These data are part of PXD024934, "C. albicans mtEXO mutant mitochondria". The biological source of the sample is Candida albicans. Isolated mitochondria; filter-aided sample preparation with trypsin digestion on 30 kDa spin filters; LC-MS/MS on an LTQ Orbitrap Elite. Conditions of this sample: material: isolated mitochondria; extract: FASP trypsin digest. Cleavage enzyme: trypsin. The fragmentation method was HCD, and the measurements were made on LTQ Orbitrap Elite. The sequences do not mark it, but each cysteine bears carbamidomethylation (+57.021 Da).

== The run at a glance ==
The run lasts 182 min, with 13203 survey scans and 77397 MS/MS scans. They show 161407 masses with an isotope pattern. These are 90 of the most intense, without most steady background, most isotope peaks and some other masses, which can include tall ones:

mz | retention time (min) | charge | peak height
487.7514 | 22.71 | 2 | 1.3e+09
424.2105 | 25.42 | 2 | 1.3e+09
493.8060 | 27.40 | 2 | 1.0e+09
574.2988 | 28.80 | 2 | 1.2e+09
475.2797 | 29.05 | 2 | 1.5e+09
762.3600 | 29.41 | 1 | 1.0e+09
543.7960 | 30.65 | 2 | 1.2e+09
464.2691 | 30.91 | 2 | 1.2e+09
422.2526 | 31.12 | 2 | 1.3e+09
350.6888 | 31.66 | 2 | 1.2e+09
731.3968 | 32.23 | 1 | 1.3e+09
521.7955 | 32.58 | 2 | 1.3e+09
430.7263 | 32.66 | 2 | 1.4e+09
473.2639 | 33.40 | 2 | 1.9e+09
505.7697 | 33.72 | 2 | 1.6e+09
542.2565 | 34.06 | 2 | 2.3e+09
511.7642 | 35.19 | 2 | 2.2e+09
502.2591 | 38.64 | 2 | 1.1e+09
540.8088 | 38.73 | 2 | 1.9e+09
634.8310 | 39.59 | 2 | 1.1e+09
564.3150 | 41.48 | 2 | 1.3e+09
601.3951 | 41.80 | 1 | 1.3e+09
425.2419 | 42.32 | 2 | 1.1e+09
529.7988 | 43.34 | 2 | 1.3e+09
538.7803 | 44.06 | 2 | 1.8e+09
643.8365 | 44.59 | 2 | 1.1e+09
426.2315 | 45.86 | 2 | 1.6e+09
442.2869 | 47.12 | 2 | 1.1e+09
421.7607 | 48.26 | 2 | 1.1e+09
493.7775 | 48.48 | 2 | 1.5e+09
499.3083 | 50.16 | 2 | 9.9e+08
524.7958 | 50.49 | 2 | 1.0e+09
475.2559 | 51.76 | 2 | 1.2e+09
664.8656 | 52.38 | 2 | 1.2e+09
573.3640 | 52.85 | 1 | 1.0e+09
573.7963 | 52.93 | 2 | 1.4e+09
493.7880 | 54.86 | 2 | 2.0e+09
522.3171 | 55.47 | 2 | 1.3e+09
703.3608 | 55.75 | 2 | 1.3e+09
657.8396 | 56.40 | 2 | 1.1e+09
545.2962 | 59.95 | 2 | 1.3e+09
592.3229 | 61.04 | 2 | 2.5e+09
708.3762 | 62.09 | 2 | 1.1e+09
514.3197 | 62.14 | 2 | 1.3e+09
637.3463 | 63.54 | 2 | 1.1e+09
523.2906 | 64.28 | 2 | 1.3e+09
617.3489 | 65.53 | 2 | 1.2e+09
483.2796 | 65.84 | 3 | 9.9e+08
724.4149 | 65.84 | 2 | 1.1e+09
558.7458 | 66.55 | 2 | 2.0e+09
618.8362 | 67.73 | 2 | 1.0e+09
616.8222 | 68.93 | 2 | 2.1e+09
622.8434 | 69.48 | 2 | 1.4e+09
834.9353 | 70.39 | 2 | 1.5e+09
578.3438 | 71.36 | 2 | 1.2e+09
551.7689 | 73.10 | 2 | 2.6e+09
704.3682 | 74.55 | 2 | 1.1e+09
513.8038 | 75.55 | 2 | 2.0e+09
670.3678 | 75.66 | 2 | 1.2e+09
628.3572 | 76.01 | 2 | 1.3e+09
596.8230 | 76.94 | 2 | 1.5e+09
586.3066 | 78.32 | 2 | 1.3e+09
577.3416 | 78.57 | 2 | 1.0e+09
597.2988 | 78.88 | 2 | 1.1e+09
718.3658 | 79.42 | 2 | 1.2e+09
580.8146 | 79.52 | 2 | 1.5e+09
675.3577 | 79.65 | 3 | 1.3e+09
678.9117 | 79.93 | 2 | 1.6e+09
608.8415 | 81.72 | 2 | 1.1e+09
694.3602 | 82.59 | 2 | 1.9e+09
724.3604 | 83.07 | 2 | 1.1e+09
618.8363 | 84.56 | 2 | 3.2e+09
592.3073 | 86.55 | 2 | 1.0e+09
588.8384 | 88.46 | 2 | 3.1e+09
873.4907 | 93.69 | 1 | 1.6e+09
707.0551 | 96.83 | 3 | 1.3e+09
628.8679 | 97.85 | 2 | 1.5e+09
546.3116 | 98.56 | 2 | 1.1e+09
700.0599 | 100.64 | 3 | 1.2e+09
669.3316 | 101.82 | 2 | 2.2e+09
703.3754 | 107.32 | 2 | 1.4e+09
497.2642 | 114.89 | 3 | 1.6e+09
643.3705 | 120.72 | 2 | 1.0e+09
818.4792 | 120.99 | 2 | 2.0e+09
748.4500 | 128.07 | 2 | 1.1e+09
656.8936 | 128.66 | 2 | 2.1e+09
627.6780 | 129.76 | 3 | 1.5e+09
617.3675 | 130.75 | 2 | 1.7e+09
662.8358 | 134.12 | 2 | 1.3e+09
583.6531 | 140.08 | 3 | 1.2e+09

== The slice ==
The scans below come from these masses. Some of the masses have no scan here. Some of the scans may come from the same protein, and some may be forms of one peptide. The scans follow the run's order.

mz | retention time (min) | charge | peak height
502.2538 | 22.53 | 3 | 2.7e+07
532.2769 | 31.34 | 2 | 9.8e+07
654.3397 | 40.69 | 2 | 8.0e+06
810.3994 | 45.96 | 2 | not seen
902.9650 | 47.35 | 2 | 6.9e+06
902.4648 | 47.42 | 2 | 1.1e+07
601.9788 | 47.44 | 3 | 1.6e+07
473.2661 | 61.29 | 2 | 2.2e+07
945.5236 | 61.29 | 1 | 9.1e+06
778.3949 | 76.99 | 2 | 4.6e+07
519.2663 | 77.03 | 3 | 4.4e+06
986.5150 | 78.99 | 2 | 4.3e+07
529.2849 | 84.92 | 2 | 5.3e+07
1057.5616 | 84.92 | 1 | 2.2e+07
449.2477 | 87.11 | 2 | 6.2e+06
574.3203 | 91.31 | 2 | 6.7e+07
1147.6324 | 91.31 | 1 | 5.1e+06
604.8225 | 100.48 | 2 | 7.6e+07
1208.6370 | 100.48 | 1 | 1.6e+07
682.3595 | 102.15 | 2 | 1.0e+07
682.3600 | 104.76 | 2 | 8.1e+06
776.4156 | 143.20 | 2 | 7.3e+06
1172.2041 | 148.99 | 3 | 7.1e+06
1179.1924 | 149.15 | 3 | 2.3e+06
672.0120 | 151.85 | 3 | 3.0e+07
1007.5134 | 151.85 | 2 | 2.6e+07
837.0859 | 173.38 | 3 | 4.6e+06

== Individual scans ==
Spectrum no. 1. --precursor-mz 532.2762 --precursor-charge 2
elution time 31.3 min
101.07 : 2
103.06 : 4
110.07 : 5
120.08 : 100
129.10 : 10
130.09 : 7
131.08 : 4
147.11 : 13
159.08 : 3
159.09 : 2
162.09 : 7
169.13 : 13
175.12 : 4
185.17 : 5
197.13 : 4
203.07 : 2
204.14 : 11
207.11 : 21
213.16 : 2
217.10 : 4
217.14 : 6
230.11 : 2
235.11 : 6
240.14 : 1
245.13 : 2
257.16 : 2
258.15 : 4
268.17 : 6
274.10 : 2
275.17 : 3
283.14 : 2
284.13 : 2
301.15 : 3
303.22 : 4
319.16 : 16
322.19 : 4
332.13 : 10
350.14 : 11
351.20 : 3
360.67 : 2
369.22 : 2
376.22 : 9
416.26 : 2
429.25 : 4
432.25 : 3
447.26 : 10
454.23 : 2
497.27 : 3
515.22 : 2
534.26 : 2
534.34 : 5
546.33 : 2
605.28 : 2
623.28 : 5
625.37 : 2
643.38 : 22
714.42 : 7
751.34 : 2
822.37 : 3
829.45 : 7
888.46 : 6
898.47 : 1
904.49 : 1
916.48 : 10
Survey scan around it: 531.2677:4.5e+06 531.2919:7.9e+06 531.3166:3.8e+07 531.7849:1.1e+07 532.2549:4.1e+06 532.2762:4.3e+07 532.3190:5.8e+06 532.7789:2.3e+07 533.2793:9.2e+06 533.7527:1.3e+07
Plausible peptides: {"FSDAPVATQK": "confident"}
From: Small ribosomal subunit protein uS5m (CAALFM_C110470WA, A0A1D8PEV9)
Peaks accounted for:
| m/z | ion |
|---|---|
| 101.07 | imm(Q) |
| 120.08 | imm(F) |
| 129.10 | y1-H2O |
| 130.09 | y1-NH3 |
| 147.11 | y1 |
| 169.13 | internal PV-CO |
| 197.13 | internal PV |
| 203.07 | internal SD |
| 207.11 | a2 |
| 217.10 | b2-H2O |
| 230.11 | internal TQ |
| 235.11 | b2 |
| 257.16 | y2-H2O |
| 258.15 | y2-NH3 |
| 268.17 | internal APV |
| 274.10 | internal SDA |
| 275.17 | y2 |
| 283.14 | internal ATQ-H2O |
| 284.13 | internal DAP |
| 301.15 | internal ATQ |
| 322.19 | y6 2+ |
| 332.13 | b3-H2O |
| 350.14 | b3 |
| 369.22 | internal PVAT |
| 376.22 | y3 |
| 429.25 | y4-H2O |
| 447.26 | y4 |
| 497.27 | internal PVATQ |
| 546.33 | y5 |
| 625.37 | y6-H2O |
| 643.38 | y6 |
| 714.42 | y7 |
| 829.45 | y8 |
| 898.47 | y9-H2O |
| 916.48 | y9 |

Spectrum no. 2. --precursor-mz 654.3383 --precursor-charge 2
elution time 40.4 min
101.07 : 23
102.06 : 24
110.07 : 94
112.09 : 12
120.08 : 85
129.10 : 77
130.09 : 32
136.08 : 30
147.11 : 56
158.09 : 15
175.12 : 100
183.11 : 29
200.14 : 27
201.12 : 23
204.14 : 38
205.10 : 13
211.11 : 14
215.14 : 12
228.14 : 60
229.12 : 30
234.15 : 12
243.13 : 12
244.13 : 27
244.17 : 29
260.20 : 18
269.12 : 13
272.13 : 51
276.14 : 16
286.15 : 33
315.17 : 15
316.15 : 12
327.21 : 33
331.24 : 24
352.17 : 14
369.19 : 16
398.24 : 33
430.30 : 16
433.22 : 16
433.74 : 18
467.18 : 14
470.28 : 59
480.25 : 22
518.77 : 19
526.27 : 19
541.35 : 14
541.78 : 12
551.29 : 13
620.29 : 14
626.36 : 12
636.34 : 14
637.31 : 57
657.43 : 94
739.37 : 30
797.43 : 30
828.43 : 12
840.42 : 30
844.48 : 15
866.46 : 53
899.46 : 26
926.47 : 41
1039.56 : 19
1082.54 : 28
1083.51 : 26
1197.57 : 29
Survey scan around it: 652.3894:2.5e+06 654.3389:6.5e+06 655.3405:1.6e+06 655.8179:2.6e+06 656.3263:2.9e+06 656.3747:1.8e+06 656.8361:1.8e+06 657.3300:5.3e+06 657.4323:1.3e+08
Plausible peptides: no reliable match

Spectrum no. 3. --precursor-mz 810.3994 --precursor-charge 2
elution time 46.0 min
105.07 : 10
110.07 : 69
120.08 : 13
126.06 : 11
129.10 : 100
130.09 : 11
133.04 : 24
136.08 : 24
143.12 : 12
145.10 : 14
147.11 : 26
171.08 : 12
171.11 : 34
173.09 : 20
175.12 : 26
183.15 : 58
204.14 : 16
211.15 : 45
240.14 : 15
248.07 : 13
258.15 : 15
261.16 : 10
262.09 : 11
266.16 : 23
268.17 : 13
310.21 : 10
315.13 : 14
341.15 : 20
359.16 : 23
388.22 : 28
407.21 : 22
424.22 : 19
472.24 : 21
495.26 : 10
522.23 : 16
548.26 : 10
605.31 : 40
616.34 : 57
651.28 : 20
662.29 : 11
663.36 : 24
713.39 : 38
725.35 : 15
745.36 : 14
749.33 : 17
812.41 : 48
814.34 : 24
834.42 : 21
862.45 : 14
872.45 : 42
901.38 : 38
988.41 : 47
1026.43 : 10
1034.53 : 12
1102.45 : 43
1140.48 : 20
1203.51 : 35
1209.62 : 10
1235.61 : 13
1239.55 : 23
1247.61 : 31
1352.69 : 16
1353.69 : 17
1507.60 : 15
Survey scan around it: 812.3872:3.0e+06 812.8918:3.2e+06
Plausible peptides: {"VAPIVNNYSNCPSGK": "confident"}
From: Ureidoglycolate lyase (CAALFM_C404270WA, Q59P95)
Peaks accounted for:
| m/z | ion |
|---|---|
| 129.10 | y1-H2O |
| 130.09 | y1-NH3 |
| 133.04 | imm(C(cam)) |
| 136.08 | imm(Y) |
| 143.12 | a2 |
| 147.11 | y1 |
| 171.11 | b2 |
| 204.14 | y2 |
| 268.17 | b3 |
| 388.22 | y4 |
| 548.26 | y5 |
| 725.35 | y13 2+ |
| 749.33 | y7 |
| 1026.43 | y9 |
| 1140.48 | y10 |
| 1239.55 | y11 |

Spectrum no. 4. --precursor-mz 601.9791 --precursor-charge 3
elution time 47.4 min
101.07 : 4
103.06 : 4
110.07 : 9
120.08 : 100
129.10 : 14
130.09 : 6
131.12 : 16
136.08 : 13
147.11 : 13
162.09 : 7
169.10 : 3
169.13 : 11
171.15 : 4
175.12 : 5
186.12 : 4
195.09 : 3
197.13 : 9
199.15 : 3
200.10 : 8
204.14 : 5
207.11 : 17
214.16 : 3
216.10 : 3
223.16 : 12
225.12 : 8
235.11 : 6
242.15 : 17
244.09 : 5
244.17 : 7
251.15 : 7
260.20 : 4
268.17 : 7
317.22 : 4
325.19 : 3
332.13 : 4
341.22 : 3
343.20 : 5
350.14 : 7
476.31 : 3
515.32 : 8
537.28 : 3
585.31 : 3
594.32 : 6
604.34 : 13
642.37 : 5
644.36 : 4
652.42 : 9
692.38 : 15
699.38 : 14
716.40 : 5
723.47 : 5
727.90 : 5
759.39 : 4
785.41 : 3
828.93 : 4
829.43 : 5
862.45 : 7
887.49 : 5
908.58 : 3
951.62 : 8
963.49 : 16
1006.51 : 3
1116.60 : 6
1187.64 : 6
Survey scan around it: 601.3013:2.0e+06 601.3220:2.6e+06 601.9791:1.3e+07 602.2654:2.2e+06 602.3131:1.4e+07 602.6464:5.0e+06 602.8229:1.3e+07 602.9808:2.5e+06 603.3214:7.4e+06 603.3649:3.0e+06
Against scan 1, the neutral mass is about 740.38 Da heavier. The peaks in common include scan 1's b2, b3 and y1. Moved by the same mass, divided by the ion's charge: that scan's y3 to 1116.60 (y10 here), y4 to 1187.64 (y11 here), y6 2+ to 692.38 (y13 2+ here).
Plausible peptides: {"FSDAPVATQKDEPTGIK": "confident"}
From: Small ribosomal subunit protein uS5m (CAALFM_C110470WA, A0A1D8PEV9)
Peaks accounted for:
| m/z | ion |
|---|---|
| 101.07 | imm(Q) |
| 120.08 | imm(F) |
| 129.10 | y1-H2O |
| 130.09 | y1-NH3 |
| 147.11 | y1 |
| 169.10 | internal AP |
| 169.13 | internal PV-CO |
| 197.13 | internal PV |
| 207.11 | a2 |
| 235.11 | b2 |
| 260.20 | y2 |
| 268.17 | internal APV |
| 317.22 | y3 |
| 332.13 | b3-H2O |
| 350.14 | b3 |
| 515.32 | y5 |
| 585.31 | y11-H2O 2+ |
| 594.32 | y11 2+ |
| 644.36 | y6 |
| 692.38 | y13 2+ |
| 727.90 | y14 2+ |
| 759.39 | y7 |
| 785.41 | y15 2+ |
| 828.93 | y16 2+ |
| 829.43 | y16 2+ M+1 |
| 887.49 | y8 |
| 1116.60 | y10 |
| 1187.64 | y11 |

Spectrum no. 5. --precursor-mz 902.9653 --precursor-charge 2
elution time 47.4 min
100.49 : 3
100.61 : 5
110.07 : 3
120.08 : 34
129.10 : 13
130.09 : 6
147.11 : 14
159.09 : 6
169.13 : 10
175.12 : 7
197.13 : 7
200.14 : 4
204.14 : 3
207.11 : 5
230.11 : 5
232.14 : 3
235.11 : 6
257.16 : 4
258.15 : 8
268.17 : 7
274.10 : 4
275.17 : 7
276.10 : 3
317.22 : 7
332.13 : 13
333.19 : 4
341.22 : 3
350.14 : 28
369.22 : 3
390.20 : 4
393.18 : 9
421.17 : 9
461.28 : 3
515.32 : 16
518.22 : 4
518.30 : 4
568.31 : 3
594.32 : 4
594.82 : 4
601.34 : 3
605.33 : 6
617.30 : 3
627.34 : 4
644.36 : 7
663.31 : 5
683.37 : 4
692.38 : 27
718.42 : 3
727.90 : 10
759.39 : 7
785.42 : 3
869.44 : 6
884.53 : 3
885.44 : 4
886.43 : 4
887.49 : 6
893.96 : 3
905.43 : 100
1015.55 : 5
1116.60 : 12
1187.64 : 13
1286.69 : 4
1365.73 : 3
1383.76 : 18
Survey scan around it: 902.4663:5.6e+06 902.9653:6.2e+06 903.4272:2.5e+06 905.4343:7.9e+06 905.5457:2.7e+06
Plausible peptides: {"FSDAPVATQKDEPTGIK with an M+1 precursor": "confident"}
From: Small ribosomal subunit protein uS5m (CAALFM_C110470WA, A0A1D8PEV9)
Peaks accounted for:
| m/z | ion |
|---|---|
| 120.08 | imm(F) |
| 129.10 | y1-H2O |
| 130.09 | y1-NH3 |
| 147.11 | y1 |
| 169.13 | internal PV-CO |
| 197.13 | internal PV |
| 207.11 | a2 |
| 230.11 | internal TQ |
| 235.11 | b2 |
| 257.16 | internal QK |
| 268.17 | internal APV |
| 274.10 | internal SDA |
| 317.22 | y3 |
| 332.13 | b3-H2O |
| 350.14 | b3 |
| 369.22 | internal PVAT |
| 393.18 | a4 |
| 421.17 | b4 |
| 515.32 | y5 |
| 518.22 | b5 |
| 594.32 | y11 2+ |
| 594.82 | y11 2+ M+1 |
| 617.30 | b6 |
| 627.34 | y6-NH3 |
| 644.36 | y6 |
| 683.37 | y13-H2O 2+ |
| 692.38 | y13 2+ |
| 727.90 | y14 2+ |
| 759.39 | y7 |
| 785.42 | y15 2+ |
| 887.49 | y8 |
| 1015.55 | y9 |
| 1116.60 | y10 |
| 1187.64 | y11 |
| 1286.69 | y12 |
| 1365.73 | y13-H2O |
| 1383.76 | y13 |

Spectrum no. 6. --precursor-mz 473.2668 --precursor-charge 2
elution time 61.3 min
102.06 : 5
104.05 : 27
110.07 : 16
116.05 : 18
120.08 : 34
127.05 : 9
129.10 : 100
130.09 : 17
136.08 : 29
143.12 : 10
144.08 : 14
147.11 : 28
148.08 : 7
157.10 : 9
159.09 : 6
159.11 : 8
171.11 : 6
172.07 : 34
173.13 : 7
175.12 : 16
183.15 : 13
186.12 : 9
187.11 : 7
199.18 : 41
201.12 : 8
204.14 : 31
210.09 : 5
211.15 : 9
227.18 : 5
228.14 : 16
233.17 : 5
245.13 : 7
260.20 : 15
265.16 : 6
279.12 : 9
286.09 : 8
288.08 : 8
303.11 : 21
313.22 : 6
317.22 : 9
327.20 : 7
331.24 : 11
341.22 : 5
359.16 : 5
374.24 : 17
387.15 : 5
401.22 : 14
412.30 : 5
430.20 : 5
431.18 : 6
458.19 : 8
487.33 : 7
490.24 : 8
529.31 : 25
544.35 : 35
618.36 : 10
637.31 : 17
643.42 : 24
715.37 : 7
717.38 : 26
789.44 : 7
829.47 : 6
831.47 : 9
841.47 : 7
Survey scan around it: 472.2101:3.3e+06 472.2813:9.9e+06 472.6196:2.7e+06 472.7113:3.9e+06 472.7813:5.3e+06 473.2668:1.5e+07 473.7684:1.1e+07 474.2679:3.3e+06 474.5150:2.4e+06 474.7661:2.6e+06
Plausible peptides: {"NGMVGLGIGK": "confident"}
From: Small ribosomal subunit protein uS5m (CAALFM_C110470WA, A0A1D8PEV9)
Peaks accounted for:
| m/z | ion |
|---|---|
| 104.05 | imm(M) |
| 129.10 | y1-H2O |
| 130.09 | y1-NH3 |
| 144.08 | a2 |
| 147.11 | y1 |
| 172.07 | b2 |
| 186.12 | y2-H2O |
| 187.11 | y2-NH3 |
| 204.14 | y2 |
| 228.14 | internal GLG |
| 286.09 | b3-NH3 |
| 303.11 | b3 |
| 317.22 | y3 |
| 327.20 | internal VGLG |
| 341.22 | internal GLGI |
| 374.24 | y4 |
| 487.33 | y5 |
| 544.35 | y6 |
| 643.42 | y7 |
| 831.47 | y9 |

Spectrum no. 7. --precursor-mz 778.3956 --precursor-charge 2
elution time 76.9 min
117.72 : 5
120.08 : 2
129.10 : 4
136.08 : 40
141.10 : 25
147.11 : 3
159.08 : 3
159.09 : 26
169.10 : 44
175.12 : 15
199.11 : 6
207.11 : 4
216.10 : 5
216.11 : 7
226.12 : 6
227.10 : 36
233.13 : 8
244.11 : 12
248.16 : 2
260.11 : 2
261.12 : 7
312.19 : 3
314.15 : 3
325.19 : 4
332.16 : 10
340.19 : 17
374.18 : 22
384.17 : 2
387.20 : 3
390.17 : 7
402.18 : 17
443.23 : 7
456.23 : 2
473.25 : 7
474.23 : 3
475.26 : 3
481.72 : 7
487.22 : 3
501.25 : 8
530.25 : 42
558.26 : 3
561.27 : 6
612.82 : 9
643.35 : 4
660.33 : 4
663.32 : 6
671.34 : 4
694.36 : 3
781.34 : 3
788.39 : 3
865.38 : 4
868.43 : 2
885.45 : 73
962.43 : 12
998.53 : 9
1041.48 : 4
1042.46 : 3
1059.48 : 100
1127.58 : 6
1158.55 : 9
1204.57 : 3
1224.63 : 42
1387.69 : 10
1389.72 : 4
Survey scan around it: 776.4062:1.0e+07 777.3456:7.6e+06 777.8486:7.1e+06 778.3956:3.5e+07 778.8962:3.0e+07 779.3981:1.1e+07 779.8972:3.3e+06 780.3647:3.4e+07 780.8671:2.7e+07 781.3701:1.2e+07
Plausible peptides: {"APYPEIPQVSSPDR": "confident"}
From: Small ribosomal subunit protein uS5m (CAALFM_C110470WA, A0A1D8PEV9)
Peaks accounted for:
| m/z | ion |
|---|---|
| 136.08 | imm(Y) |
| 141.10 | a2 |
| 169.10 | b2 |
| 175.12 | y1 |
| 199.11 | internal PE-CO |
| 226.12 | internal PQ |
| 227.10 | internal PE |
| 233.13 | internal PY-CO |
| 261.12 | internal PY |
| 314.15 | b3-H2O |
| 325.19 | internal PQV |
| 332.16 | b3 |
| 340.19 | internal PEI |
| 387.20 | y3 |
| 390.17 | internal YPE |
| 443.23 | y8 2+ |
| 456.23 | y4-H2O |
| 474.23 | y4 |
| 487.22 | internal PYPE |
| 558.26 | b5 |
| 561.27 | y5 |
| 612.82 | y11 2+ |
| 643.35 | a6 |
| 660.33 | y6 |
| 671.34 | b6 |
| 694.36 | y12 2+ |
| 788.39 | y7 |
| 868.43 | y8-NH3 |
| 885.45 | y8 |
| 998.53 | y9 |
| 1127.58 | y10 |
| 1224.63 | y11 |
| 1387.69 | y12 |

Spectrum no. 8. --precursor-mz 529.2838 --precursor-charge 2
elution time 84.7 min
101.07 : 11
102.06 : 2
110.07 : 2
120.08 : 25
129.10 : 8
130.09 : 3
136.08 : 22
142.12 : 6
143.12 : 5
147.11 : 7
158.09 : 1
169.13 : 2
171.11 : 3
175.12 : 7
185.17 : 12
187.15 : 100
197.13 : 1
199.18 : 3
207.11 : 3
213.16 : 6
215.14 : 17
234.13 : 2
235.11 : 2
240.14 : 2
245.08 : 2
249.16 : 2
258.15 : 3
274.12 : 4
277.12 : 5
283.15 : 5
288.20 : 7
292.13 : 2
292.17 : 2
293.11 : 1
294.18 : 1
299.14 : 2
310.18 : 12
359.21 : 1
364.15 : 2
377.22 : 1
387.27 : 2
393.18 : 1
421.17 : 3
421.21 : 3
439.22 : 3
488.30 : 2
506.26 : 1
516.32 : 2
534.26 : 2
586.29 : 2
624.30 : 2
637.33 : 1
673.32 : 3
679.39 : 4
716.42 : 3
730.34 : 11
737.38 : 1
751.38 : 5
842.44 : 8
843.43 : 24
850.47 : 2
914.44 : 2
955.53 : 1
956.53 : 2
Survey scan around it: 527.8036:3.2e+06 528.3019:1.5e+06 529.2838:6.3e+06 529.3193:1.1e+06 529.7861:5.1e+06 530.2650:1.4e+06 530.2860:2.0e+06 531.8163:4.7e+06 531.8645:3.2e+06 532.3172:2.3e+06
Plausible peptides: {"TILGSFEYK": "confident"}
From: Small ribosomal subunit protein uS5m (CAALFM_C110470WA, A0A1D8PEV9)
Peaks accounted for:
| m/z | ion |
|---|---|
| 102.06 | imm(E) |
| 120.08 | imm(F) |
| 129.10 | y1-H2O |
| 130.09 | y1-NH3 |
| 136.08 | imm(Y) |
| 143.12 | internal LG-CO |
| 147.11 | y1 |
| 171.11 | internal LG |
| 187.15 | a2 |
| 197.13 | b2-H2O |
| 207.11 | internal SF-CO |
| 215.14 | b2 |
| 235.11 | internal SF |
| 240.14 | internal LGS-H2O |
| 258.15 | internal LGS |
| 274.12 | internal GSF-H2O |
| 277.12 | internal FE |
| 292.13 | internal GSF |
| 292.17 | y2-H2O |
| 293.11 | internal EY |
| 310.18 | y2 |
| 364.15 | internal SFE |
| 421.17 | internal GSFE |
| 421.21 | y3-H2O |
| 439.22 | y3 |
| 586.29 | y4 |
| 673.32 | y5 |
| 730.34 | y6 |
| 843.43 | y7 |

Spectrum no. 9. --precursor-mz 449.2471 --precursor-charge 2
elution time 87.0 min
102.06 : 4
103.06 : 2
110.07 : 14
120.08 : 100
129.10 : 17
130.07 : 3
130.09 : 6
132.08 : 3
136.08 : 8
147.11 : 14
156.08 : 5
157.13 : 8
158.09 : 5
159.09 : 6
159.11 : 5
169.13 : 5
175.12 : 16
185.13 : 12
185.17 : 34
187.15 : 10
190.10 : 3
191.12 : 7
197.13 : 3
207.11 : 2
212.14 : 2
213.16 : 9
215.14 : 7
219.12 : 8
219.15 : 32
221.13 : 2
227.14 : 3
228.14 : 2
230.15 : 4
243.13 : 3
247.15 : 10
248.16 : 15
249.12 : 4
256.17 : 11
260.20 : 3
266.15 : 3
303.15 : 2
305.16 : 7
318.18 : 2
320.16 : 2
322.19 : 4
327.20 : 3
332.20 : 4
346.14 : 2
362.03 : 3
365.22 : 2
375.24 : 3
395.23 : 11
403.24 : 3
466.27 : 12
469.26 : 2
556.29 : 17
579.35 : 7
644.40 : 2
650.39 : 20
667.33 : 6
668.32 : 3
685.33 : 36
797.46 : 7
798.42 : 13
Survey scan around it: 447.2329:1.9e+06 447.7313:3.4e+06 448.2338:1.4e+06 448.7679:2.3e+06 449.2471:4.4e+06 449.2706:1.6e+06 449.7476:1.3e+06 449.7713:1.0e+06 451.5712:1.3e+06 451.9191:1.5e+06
Plausible peptides: {"VLESFFR": "confident"}
From: Uncharacterized protein (CAALFM_C114520WA, A0A1D8PFY4)
Peaks accounted for:
| m/z | ion |
|---|---|
| 102.06 | imm(E) |
| 120.08 | imm(F) |
| 158.09 | y1-NH3 |
| 175.12 | y1 |
| 185.17 | a2 |
| 213.16 | b2 |
| 215.14 | internal LE-CO |
| 243.13 | internal LE |
| 305.16 | y2-NH3 |
| 322.19 | y2 |
| 469.26 | y3 |
| 556.29 | y4 |
| 667.33 | y5-H2O |
| 685.33 | y5 |
| 798.42 | y6 |
Probable co-eluting peptide: VFAIAFTK (2+, m/z 448.77): y1 147.11, b2 247.15, y2 248.16, b3 318.18, y3 395.23, y4 466.27, y5 579.35, y6 650.39, y7 797.46

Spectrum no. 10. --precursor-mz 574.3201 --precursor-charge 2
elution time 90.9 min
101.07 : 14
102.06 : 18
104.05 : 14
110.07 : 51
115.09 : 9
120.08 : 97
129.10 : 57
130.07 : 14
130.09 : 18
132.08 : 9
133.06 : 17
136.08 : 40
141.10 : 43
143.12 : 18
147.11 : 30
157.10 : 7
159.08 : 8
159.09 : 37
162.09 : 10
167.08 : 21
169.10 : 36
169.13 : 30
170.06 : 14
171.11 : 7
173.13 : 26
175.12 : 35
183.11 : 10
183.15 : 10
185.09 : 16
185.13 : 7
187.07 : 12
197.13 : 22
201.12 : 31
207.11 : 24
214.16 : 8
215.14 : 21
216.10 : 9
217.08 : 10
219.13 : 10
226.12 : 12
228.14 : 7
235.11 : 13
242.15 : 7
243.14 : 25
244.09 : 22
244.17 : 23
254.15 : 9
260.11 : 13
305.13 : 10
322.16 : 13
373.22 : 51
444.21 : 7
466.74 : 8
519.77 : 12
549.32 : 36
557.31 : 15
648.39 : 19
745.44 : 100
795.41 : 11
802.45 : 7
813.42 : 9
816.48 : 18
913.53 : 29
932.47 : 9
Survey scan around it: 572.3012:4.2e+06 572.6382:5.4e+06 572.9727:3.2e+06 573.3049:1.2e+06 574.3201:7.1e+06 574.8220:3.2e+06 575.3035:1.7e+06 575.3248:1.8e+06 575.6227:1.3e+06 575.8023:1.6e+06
Plausible peptides: {"FSPAPVGFGLR": "confident"}
From: Small ribosomal subunit protein uS5m (CAALFM_C110470WA, A0A1D8PEV9)
Peaks accounted for:
| m/z | ion |
|---|---|
| 120.08 | imm(F) |
| 175.12 | y1 |
| 207.11 | a2 |
| 235.11 | b2 |
| 254.15 | internal PVG |
| 373.22 | y7 2+ |
| 549.32 | y5 |
| 648.39 | y6 |
| 745.44 | y7 |
| 816.48 | y8 |
| 913.53 | y9 |

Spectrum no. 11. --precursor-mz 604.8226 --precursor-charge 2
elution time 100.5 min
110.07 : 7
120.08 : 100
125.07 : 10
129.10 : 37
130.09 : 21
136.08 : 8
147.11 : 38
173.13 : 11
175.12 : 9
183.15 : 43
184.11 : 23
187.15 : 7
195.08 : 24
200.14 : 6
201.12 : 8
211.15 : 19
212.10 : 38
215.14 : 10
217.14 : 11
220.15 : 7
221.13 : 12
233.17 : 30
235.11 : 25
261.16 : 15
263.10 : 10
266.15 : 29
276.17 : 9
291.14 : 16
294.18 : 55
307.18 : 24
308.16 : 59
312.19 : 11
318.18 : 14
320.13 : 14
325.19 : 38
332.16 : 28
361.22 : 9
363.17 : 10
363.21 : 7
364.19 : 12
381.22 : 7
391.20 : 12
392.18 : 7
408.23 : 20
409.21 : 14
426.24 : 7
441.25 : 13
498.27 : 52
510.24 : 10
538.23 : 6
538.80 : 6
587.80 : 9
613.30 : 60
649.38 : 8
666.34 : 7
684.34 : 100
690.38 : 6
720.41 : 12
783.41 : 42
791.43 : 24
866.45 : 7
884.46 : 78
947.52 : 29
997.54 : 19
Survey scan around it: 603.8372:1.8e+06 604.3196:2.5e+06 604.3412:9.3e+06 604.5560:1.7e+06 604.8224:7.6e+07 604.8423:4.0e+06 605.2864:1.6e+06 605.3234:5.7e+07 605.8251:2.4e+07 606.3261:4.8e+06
Plausible peptides: {"NPLTVAN(deam)GFFK": "confident"}
From: Small ribosomal subunit protein uS5m (CAALFM_C110470WA, A0A1D8PEV9)
Peaks accounted for:
| m/z | ion |
|---|---|
| 120.08 | imm(F) |
| 129.10 | y1-H2O |
| 130.09 | y1-NH3 |
| 147.11 | y1 |
| 173.13 | internal TV-CO |
| 183.15 | internal PL-CO |
| 184.11 | a2 |
| 187.15 | internal LT-CO |
| 195.08 | b2-NH3 |
| 201.12 | internal TV |
| 211.15 | internal PL |
| 212.10 | b2 |
| 215.14 | internal LT |
| 276.17 | y2-H2O |
| 294.18 | y2 |
| 307.18 | b3-H2O |
| 308.16 | b3-NH3 |
| 312.19 | internal PLT |
| 320.13 | internal N(deam)GF |
| 325.19 | b3 |
| 408.23 | b4-H2O |
| 409.21 | b4-NH3 |
| 426.24 | b4 |
| 441.25 | y3 |
| 498.27 | y4 |
| 538.80 | y10-H2O 2+ |
| 613.30 | y5 |
| 684.34 | y6 |
| 783.41 | y7 |
| 866.45 | y8-H2O |
| 884.46 | y8 |
| 997.54 | y9 |

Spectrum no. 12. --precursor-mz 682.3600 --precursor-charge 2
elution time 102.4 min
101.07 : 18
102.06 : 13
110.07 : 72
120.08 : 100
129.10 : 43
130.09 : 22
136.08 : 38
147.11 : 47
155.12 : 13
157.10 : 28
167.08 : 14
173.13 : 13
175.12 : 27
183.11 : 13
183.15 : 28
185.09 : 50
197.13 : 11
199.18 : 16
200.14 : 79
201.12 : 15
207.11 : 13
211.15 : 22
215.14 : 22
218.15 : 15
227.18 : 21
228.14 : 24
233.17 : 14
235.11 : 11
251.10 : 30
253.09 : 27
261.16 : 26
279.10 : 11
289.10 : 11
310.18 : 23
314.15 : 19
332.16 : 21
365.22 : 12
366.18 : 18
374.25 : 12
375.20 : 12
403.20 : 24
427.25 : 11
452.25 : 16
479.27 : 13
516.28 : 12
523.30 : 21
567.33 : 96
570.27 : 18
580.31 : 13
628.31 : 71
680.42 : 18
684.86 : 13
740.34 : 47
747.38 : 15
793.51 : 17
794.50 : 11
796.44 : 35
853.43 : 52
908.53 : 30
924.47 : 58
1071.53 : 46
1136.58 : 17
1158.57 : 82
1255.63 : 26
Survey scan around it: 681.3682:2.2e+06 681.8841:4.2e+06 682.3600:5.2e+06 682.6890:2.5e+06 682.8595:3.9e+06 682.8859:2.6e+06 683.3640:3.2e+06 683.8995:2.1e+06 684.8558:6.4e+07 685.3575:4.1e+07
Plausible peptides: {"NIFEICQAAGIK": "fairly confident"}
From: Small ribosomal subunit protein uS5m (CAALFM_C110470WA, A0A1D8PEV9)
Peaks accounted for:
| m/z | ion |
|---|---|
| 101.07 | imm(Q) |
| 102.06 | imm(E) |
| 120.08 | imm(F) |
| 129.10 | y1-H2O |
| 130.09 | y1-NH3 |
| 147.11 | y1 |
| 200.14 | a2 |
| 228.14 | b2 |
| 375.20 | b3 |
| 747.38 | y7 |
| 1136.58 | y10 |
Probable co-eluting peptide: FGIHDLLPPTPR (2+, m/z 681.88): y1 175.12, y5 567.33, b5 570.27, y6 680.42, b7 796.44, y8 908.53

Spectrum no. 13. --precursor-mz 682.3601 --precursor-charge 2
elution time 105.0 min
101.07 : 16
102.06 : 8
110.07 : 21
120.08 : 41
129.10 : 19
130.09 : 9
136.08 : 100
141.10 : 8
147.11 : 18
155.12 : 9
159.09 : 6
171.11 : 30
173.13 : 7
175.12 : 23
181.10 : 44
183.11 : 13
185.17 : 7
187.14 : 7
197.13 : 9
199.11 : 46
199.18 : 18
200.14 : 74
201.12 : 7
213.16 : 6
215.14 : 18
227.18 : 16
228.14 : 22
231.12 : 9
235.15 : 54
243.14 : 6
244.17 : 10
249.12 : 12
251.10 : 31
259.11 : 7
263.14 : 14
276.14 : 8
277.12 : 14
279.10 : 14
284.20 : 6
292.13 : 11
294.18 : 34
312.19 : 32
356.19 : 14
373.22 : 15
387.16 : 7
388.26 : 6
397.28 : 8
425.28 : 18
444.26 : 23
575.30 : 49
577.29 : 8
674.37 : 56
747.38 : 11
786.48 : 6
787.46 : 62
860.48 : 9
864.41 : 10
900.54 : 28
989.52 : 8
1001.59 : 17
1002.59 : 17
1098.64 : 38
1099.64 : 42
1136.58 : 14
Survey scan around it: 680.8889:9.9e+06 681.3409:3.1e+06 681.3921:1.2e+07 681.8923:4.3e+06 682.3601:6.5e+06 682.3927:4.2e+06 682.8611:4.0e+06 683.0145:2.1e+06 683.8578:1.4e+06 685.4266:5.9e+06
Same precursor as scan 12, but 3 min later. Recurring here: that scan's b2, y1, y7 and y10.
Plausible peptides: {"NIFEICQAAGIK": "confident"}
From: Small ribosomal subunit protein uS5m (CAALFM_C110470WA, A0A1D8PEV9)
Peaks accounted for:
| m/z | ion |
|---|---|
| 101.07 | imm(Q) |
| 102.06 | imm(E) |
| 120.08 | imm(F) |
| 129.10 | y1-H2O |
| 130.09 | y1-NH3 |
| 147.11 | y1 |
| 200.14 | a2 |
| 228.14 | b2 |
| 294.18 | y6 2+ |
| 388.26 | y4 |
| 747.38 | y7 |
| 860.48 | y8 |
| 989.52 | y9 |
| 1136.58 | y10 |
Probable co-eluting peptide: VYPTILVMAPTR (2+, m/z 680.89): y1 175.12, b2 263.14, y3 373.22, y4 444.26, y5 575.30, y6 674.37, b7 786.48, y7 787.46, y8 900.54, y9 1001.59, y10 1098.64

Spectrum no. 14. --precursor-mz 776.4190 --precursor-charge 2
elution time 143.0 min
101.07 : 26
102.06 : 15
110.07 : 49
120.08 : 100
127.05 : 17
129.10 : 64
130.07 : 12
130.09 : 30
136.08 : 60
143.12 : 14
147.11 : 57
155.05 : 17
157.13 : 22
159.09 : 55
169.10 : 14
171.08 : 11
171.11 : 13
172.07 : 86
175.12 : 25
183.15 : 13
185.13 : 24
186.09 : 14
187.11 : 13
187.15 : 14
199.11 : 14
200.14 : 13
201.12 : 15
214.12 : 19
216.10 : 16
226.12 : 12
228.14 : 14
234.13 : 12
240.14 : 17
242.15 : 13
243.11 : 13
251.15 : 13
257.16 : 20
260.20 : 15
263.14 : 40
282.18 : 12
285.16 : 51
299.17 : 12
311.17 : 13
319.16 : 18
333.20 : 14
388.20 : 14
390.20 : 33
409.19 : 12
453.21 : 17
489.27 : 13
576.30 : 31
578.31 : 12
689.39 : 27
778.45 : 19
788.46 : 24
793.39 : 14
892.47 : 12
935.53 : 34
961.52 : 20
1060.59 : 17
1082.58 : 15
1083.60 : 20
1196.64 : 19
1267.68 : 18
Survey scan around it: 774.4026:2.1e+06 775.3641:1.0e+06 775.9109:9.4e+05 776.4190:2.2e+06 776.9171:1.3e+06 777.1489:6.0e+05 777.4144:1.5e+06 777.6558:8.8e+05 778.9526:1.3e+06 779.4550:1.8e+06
Plausible peptides: {"GNIANFFVLSVAGDK": "confident"}
From: Small ribosomal subunit protein uS5m (CAALFM_C110470WA, A0A1D8PEV9)
Peaks accounted for:
| m/z | ion |
|---|---|
| 120.08 | imm(F) |
| 129.10 | y1-H2O |
| 130.09 | y1-NH3 |
| 143.12 | internal VA-CO |
| 147.11 | y1 |
| 155.05 | b2-NH3 |
| 157.13 | internal IA-CO |
| 169.10 | internal SV-H2O |
| 171.11 | internal VA |
| 172.07 | b2 |
| 185.13 | internal IA |
| 186.09 | internal AN |
| 187.11 | internal SV |
| 200.14 | internal NI-CO |
| 201.12 | internal LS |
| 228.14 | internal NI |
| 257.16 | a3 |
| 285.16 | b3 |
| 299.17 | internal NIA |
| 319.16 | y3 |
| 390.20 | y4 |
| 409.19 | internal NFF |
| 453.21 | b5-NH3 |
| 489.27 | y5 |
| 576.30 | y6 |
| 689.39 | y7 |
| 788.46 | y8 |
| 935.53 | y9 |
| 1196.64 | y11 |
| 1267.68 | y12 |

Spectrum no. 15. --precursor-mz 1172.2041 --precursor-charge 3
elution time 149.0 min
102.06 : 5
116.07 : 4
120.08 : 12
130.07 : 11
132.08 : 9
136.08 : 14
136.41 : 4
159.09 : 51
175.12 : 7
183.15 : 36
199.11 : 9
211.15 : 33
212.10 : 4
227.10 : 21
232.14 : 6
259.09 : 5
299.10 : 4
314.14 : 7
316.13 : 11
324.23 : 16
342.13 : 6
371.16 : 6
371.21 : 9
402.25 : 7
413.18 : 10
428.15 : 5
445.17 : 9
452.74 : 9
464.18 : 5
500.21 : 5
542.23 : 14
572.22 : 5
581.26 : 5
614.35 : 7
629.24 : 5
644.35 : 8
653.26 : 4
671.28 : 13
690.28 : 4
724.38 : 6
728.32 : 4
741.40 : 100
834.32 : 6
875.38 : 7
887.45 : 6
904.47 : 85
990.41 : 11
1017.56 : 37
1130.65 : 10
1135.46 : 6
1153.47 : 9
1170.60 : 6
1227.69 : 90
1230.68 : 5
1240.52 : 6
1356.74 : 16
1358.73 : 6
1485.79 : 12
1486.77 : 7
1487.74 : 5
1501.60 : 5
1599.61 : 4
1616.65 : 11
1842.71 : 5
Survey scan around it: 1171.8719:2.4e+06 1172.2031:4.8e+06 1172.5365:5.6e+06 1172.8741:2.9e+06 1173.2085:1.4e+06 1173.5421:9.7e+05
Plausible peptides: {"VGPTDEEFDYSFNDPEWEEPIIYPNQGLGR with an M+1 precursor": "confident"}
From: Small ribosomal subunit protein uS5m (CAALFM_C110470WA, A0A1D8PEV9)
Peaks accounted for:
| m/z | ion |
|---|---|
| 102.06 | imm(E) |
| 120.08 | imm(F) |
| 136.08 | imm(Y) |
| 159.09 | imm(W) |
| 175.12 | y1 |
| 183.15 | internal PI-CO |
| 199.11 | internal PT |
| 211.15 | internal PI |
| 212.10 | internal PN |
| 227.10 | internal PE |
| 232.14 | y2 |
| 259.09 | internal EE |
| 314.14 | internal PTD |
| 316.13 | internal EW |
| 324.23 | internal PII |
| 342.13 | internal DPE |
| 371.16 | internal GPTD |
| 371.21 | y7 2+ |
| 402.25 | y4 |
| 413.18 | internal PEW |
| 445.17 | internal EWE |
| 452.74 | y8 2+ |
| 464.18 | internal SFND |
| 542.23 | internal PEWE |
| 572.22 | internal PTDEE |
| 581.26 | b6-H2O |
| 614.35 | y11 2+ |
| 644.35 | y6 |
| 724.38 | y7-NH3 |
| 728.32 | b7 |
| 741.40 | y7 |
| 875.38 | b8 |
| 887.45 | y8-NH3 |
| 904.47 | y8 |
| 990.41 | b9 |
| 1017.56 | y9 |
| 1130.65 | y10 |
| 1135.46 | b10-H2O |
| 1153.47 | b10 |
| 1227.69 | y11 |
| 1240.52 | b11 |
| 1356.74 | y12 |
| 1485.79 | y13 |
| 1599.61 | b14-NH3 |
| 1616.65 | b14 |

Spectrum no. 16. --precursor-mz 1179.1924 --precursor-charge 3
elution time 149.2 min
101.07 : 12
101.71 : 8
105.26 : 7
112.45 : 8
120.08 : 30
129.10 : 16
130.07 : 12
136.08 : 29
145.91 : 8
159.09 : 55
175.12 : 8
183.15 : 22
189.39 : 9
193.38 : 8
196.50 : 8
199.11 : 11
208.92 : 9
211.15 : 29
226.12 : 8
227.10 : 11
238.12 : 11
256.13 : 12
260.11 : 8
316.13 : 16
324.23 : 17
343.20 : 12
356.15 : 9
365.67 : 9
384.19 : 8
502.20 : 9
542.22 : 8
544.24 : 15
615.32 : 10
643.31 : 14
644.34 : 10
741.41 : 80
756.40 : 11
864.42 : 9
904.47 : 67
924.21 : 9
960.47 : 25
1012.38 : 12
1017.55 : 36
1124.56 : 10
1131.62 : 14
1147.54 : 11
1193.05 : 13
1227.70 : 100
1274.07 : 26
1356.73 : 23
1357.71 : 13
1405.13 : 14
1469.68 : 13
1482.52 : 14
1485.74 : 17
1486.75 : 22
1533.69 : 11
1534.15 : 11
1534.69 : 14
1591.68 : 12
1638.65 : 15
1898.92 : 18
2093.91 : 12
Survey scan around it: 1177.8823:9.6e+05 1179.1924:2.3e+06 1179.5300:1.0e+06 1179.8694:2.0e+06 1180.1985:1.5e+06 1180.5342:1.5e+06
Plausible peptides: {"VGPTDEEFDYSFNDPEWEEPIIYPNQGLGR plus a sodium ion in place of a proton (+21.982 Da), site not determined": "tentative"}
From: Small ribosomal subunit protein uS5m (CAALFM_C110470WA, A0A1D8PEV9), if the peptide is right
Peaks accounted for:
| m/z | ion |
|---|---|
| 101.07 | imm(Q) |
| 120.08 | imm(F) |
| 129.10 | a2 |
| 136.08 | imm(Y) |
| 159.09 | imm(W) |
| 175.12 | y1 |
| 183.15 | internal PI-CO |
| 199.11 | internal PT |
| 211.15 | internal PI |
| 227.10 | internal PE |
| 238.12 | internal GPT-H2O |
| 256.13 | internal GPT |
| 316.13 | internal EW |
| 324.23 | internal PII |
| 356.15 | internal EEP |
| 542.22 | internal PEWE |
| 644.34 | y6 |
| 741.41 | y7 |
| 904.47 | y8 |
| 1012.38 | b9 |
| 1017.55 | y9 |
| 1227.70 | y11 |
| 1356.73 | y12 |
| 1533.69 | y25 2+ |
| 1638.65 | b14 |

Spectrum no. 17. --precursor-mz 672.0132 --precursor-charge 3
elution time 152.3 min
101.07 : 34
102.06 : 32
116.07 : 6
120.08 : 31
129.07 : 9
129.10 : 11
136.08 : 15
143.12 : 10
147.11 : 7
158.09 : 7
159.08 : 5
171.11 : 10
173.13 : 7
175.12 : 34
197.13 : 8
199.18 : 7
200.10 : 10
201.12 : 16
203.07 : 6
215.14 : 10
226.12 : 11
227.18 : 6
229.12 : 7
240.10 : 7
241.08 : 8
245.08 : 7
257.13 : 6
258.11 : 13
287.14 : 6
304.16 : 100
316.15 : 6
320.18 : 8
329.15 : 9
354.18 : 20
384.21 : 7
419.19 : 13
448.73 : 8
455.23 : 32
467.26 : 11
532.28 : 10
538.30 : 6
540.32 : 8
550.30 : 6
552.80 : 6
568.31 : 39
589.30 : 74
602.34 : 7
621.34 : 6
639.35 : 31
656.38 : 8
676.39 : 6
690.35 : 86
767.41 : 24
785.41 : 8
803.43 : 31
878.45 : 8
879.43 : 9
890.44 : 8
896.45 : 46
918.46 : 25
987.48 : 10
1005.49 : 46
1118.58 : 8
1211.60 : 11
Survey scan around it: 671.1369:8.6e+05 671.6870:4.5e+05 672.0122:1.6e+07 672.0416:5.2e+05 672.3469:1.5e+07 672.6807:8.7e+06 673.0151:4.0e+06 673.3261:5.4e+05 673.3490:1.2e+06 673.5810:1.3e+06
Plausible peptides: {"TPQQIAQELSDLTGLDER": "confident"}
From: Small ribosomal subunit protein uS5m (CAALFM_C110470WA, A0A1D8PEV9)
Peaks accounted for:
| m/z | ion |
|---|---|
| 101.07 | imm(Q) |
| 102.06 | imm(E) |
| 158.09 | y1-NH3 |
| 159.08 | internal TG |
| 171.11 | a2 |
| 173.13 | internal LS-CO |
| 175.12 | y1 |
| 197.13 | internal LT-H2O |
| 200.10 | internal AQ |
| 201.12 | internal LS |
| 203.07 | internal SD |
| 215.14 | internal LT |
| 226.12 | internal PQ |
| 229.12 | internal DL |
| 240.10 | internal QE-H2O |
| 245.08 | internal DE |
| 257.13 | internal QQ |
| 258.11 | internal QE |
| 287.14 | y2-NH3 |
| 304.16 | y2 |
| 316.15 | internal LSD |
| 329.15 | internal AQE |
| 354.18 | internal PQQ |
| 419.19 | y3 |
| 455.23 | b4 |
| 467.26 | internal PQQI |
| 532.28 | y4 |
| 538.30 | internal PQQIA |
| 550.30 | b5-H2O |
| 568.31 | b5 |
| 589.30 | y5 |
| 621.34 | b6-H2O |
| 639.35 | b6 |
| 690.35 | y6 |
| 767.41 | b7 |
| 785.41 | y7-H2O |
| 803.43 | y7 |
| 878.45 | b8-H2O |
| 879.43 | b8-NH3 |
| 896.45 | b8 |
| 918.46 | y8 |
| 987.48 | y9-H2O |
| 1005.49 | y9 |
| 1118.58 | y10 |
| 1211.60 | b11 |

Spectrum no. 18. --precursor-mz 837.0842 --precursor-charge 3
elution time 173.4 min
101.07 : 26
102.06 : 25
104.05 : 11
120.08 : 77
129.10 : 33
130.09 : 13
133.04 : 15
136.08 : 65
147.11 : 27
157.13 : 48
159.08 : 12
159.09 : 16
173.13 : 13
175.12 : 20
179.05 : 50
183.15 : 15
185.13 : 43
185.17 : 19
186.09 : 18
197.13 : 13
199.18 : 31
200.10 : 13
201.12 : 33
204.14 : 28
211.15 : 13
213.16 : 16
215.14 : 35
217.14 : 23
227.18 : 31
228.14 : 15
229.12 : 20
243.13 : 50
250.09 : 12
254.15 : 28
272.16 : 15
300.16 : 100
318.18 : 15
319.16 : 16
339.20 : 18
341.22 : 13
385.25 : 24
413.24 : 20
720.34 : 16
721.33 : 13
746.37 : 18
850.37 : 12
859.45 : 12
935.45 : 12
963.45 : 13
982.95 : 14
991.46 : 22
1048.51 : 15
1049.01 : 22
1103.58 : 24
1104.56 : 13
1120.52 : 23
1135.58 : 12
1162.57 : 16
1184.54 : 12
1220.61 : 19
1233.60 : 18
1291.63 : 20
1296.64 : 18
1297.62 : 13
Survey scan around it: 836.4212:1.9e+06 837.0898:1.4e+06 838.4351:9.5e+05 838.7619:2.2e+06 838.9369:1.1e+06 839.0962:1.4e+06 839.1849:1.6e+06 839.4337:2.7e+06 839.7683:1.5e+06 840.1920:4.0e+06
Plausible peptides: not identified

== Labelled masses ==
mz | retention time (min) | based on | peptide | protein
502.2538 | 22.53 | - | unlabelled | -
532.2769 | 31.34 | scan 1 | FSDAPVATQK | Small ribosomal subunit protein uS5m (A0A1D8PEV9)
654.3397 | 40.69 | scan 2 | unlabelled | -
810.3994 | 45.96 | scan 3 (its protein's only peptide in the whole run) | VAPIVNNYSNCPSGK | Ureidoglycolate lyase (Q59P95) (rests on one peptide)
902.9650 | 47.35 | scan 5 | FSDAPVATQKDEPTGIK with an M+1 precursor | Small ribosomal subunit protein uS5m (A0A1D8PEV9)
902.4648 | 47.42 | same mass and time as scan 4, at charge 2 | FSDAPVATQKDEPTGIK | Small ribosomal subunit protein uS5m (A0A1D8PEV9)
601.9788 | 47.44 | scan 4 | FSDAPVATQKDEPTGIK | Small ribosomal subunit protein uS5m (A0A1D8PEV9)
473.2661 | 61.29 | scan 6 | NGMVGLGIGK | Small ribosomal subunit protein uS5m (A0A1D8PEV9)
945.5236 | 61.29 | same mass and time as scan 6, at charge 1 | NGMVGLGIGK | Small ribosomal subunit protein uS5m (A0A1D8PEV9)
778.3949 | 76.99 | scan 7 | APYPEIPQVSSPDR | Small ribosomal subunit protein uS5m (A0A1D8PEV9)
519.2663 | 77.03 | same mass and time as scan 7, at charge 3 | APYPEIPQVSSPDR | Small ribosomal subunit protein uS5m (A0A1D8PEV9)
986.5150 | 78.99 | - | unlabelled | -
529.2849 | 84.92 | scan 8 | TILGSFEYK | Small ribosomal subunit protein uS5m (A0A1D8PEV9)
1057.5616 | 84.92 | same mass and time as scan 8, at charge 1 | TILGSFEYK | Small ribosomal subunit protein uS5m (A0A1D8PEV9)
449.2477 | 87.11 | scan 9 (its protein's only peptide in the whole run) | VLESFFR | Uncharacterized protein (A0A1D8PFY4) (rests on one peptide)
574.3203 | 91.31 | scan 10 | FSPAPVGFGLR | Small ribosomal subunit protein uS5m (A0A1D8PEV9)
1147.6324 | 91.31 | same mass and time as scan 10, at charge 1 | FSPAPVGFGLR | Small ribosomal subunit protein uS5m (A0A1D8PEV9)
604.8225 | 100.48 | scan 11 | NPLTVAN(deam)GFFK | Small ribosomal subunit protein uS5m (A0A1D8PEV9)
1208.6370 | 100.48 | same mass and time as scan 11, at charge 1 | NPLTVAN(deam)GFFK | Small ribosomal subunit protein uS5m (A0A1D8PEV9)
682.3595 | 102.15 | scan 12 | NIFEICQAAGIK | Small ribosomal subunit protein uS5m (A0A1D8PEV9)
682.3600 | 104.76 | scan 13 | NIFEICQAAGIK | Small ribosomal subunit protein uS5m (A0A1D8PEV9)
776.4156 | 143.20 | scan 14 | GNIANFFVLSVAGDK | Small ribosomal subunit protein uS5m (A0A1D8PEV9)
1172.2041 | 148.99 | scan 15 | VGPTDEEFDYSFNDPEWEEPIIYPNQGLGR with an M+1 precursor | Small ribosomal subunit protein uS5m (A0A1D8PEV9)
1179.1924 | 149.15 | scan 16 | VGPTDEEFDYSFNDPEWEEPIIYPNQGLGR plus a sodium ion in place of a proton (+21.982 Da), site not determined (only a guess) | Small ribosomal subunit protein uS5m (A0A1D8PEV9), if the peptide is right
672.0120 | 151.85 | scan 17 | TPQQIAQELSDLTGLDER | Small ribosomal subunit protein uS5m (A0A1D8PEV9)
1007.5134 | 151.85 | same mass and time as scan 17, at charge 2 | TPQQIAQELSDLTGLDER | Small ribosomal subunit protein uS5m (A0A1D8PEV9)
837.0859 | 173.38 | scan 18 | unlabelled | -

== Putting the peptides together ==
- Scans 1, 4, 5, 6, 7, 8, 10, 11, 12, 13, 14, 15 and 17: 11 peptides of Small ribosomal subunit protein uS5m (CAALFM_C110470WA, A0A1D8PEV9). These scans cover residues 85-128, 135-169, 191-215, 245-253, 261-271, 275-286 and 297-307 of its 336 residues. Scan 16 may belong here too.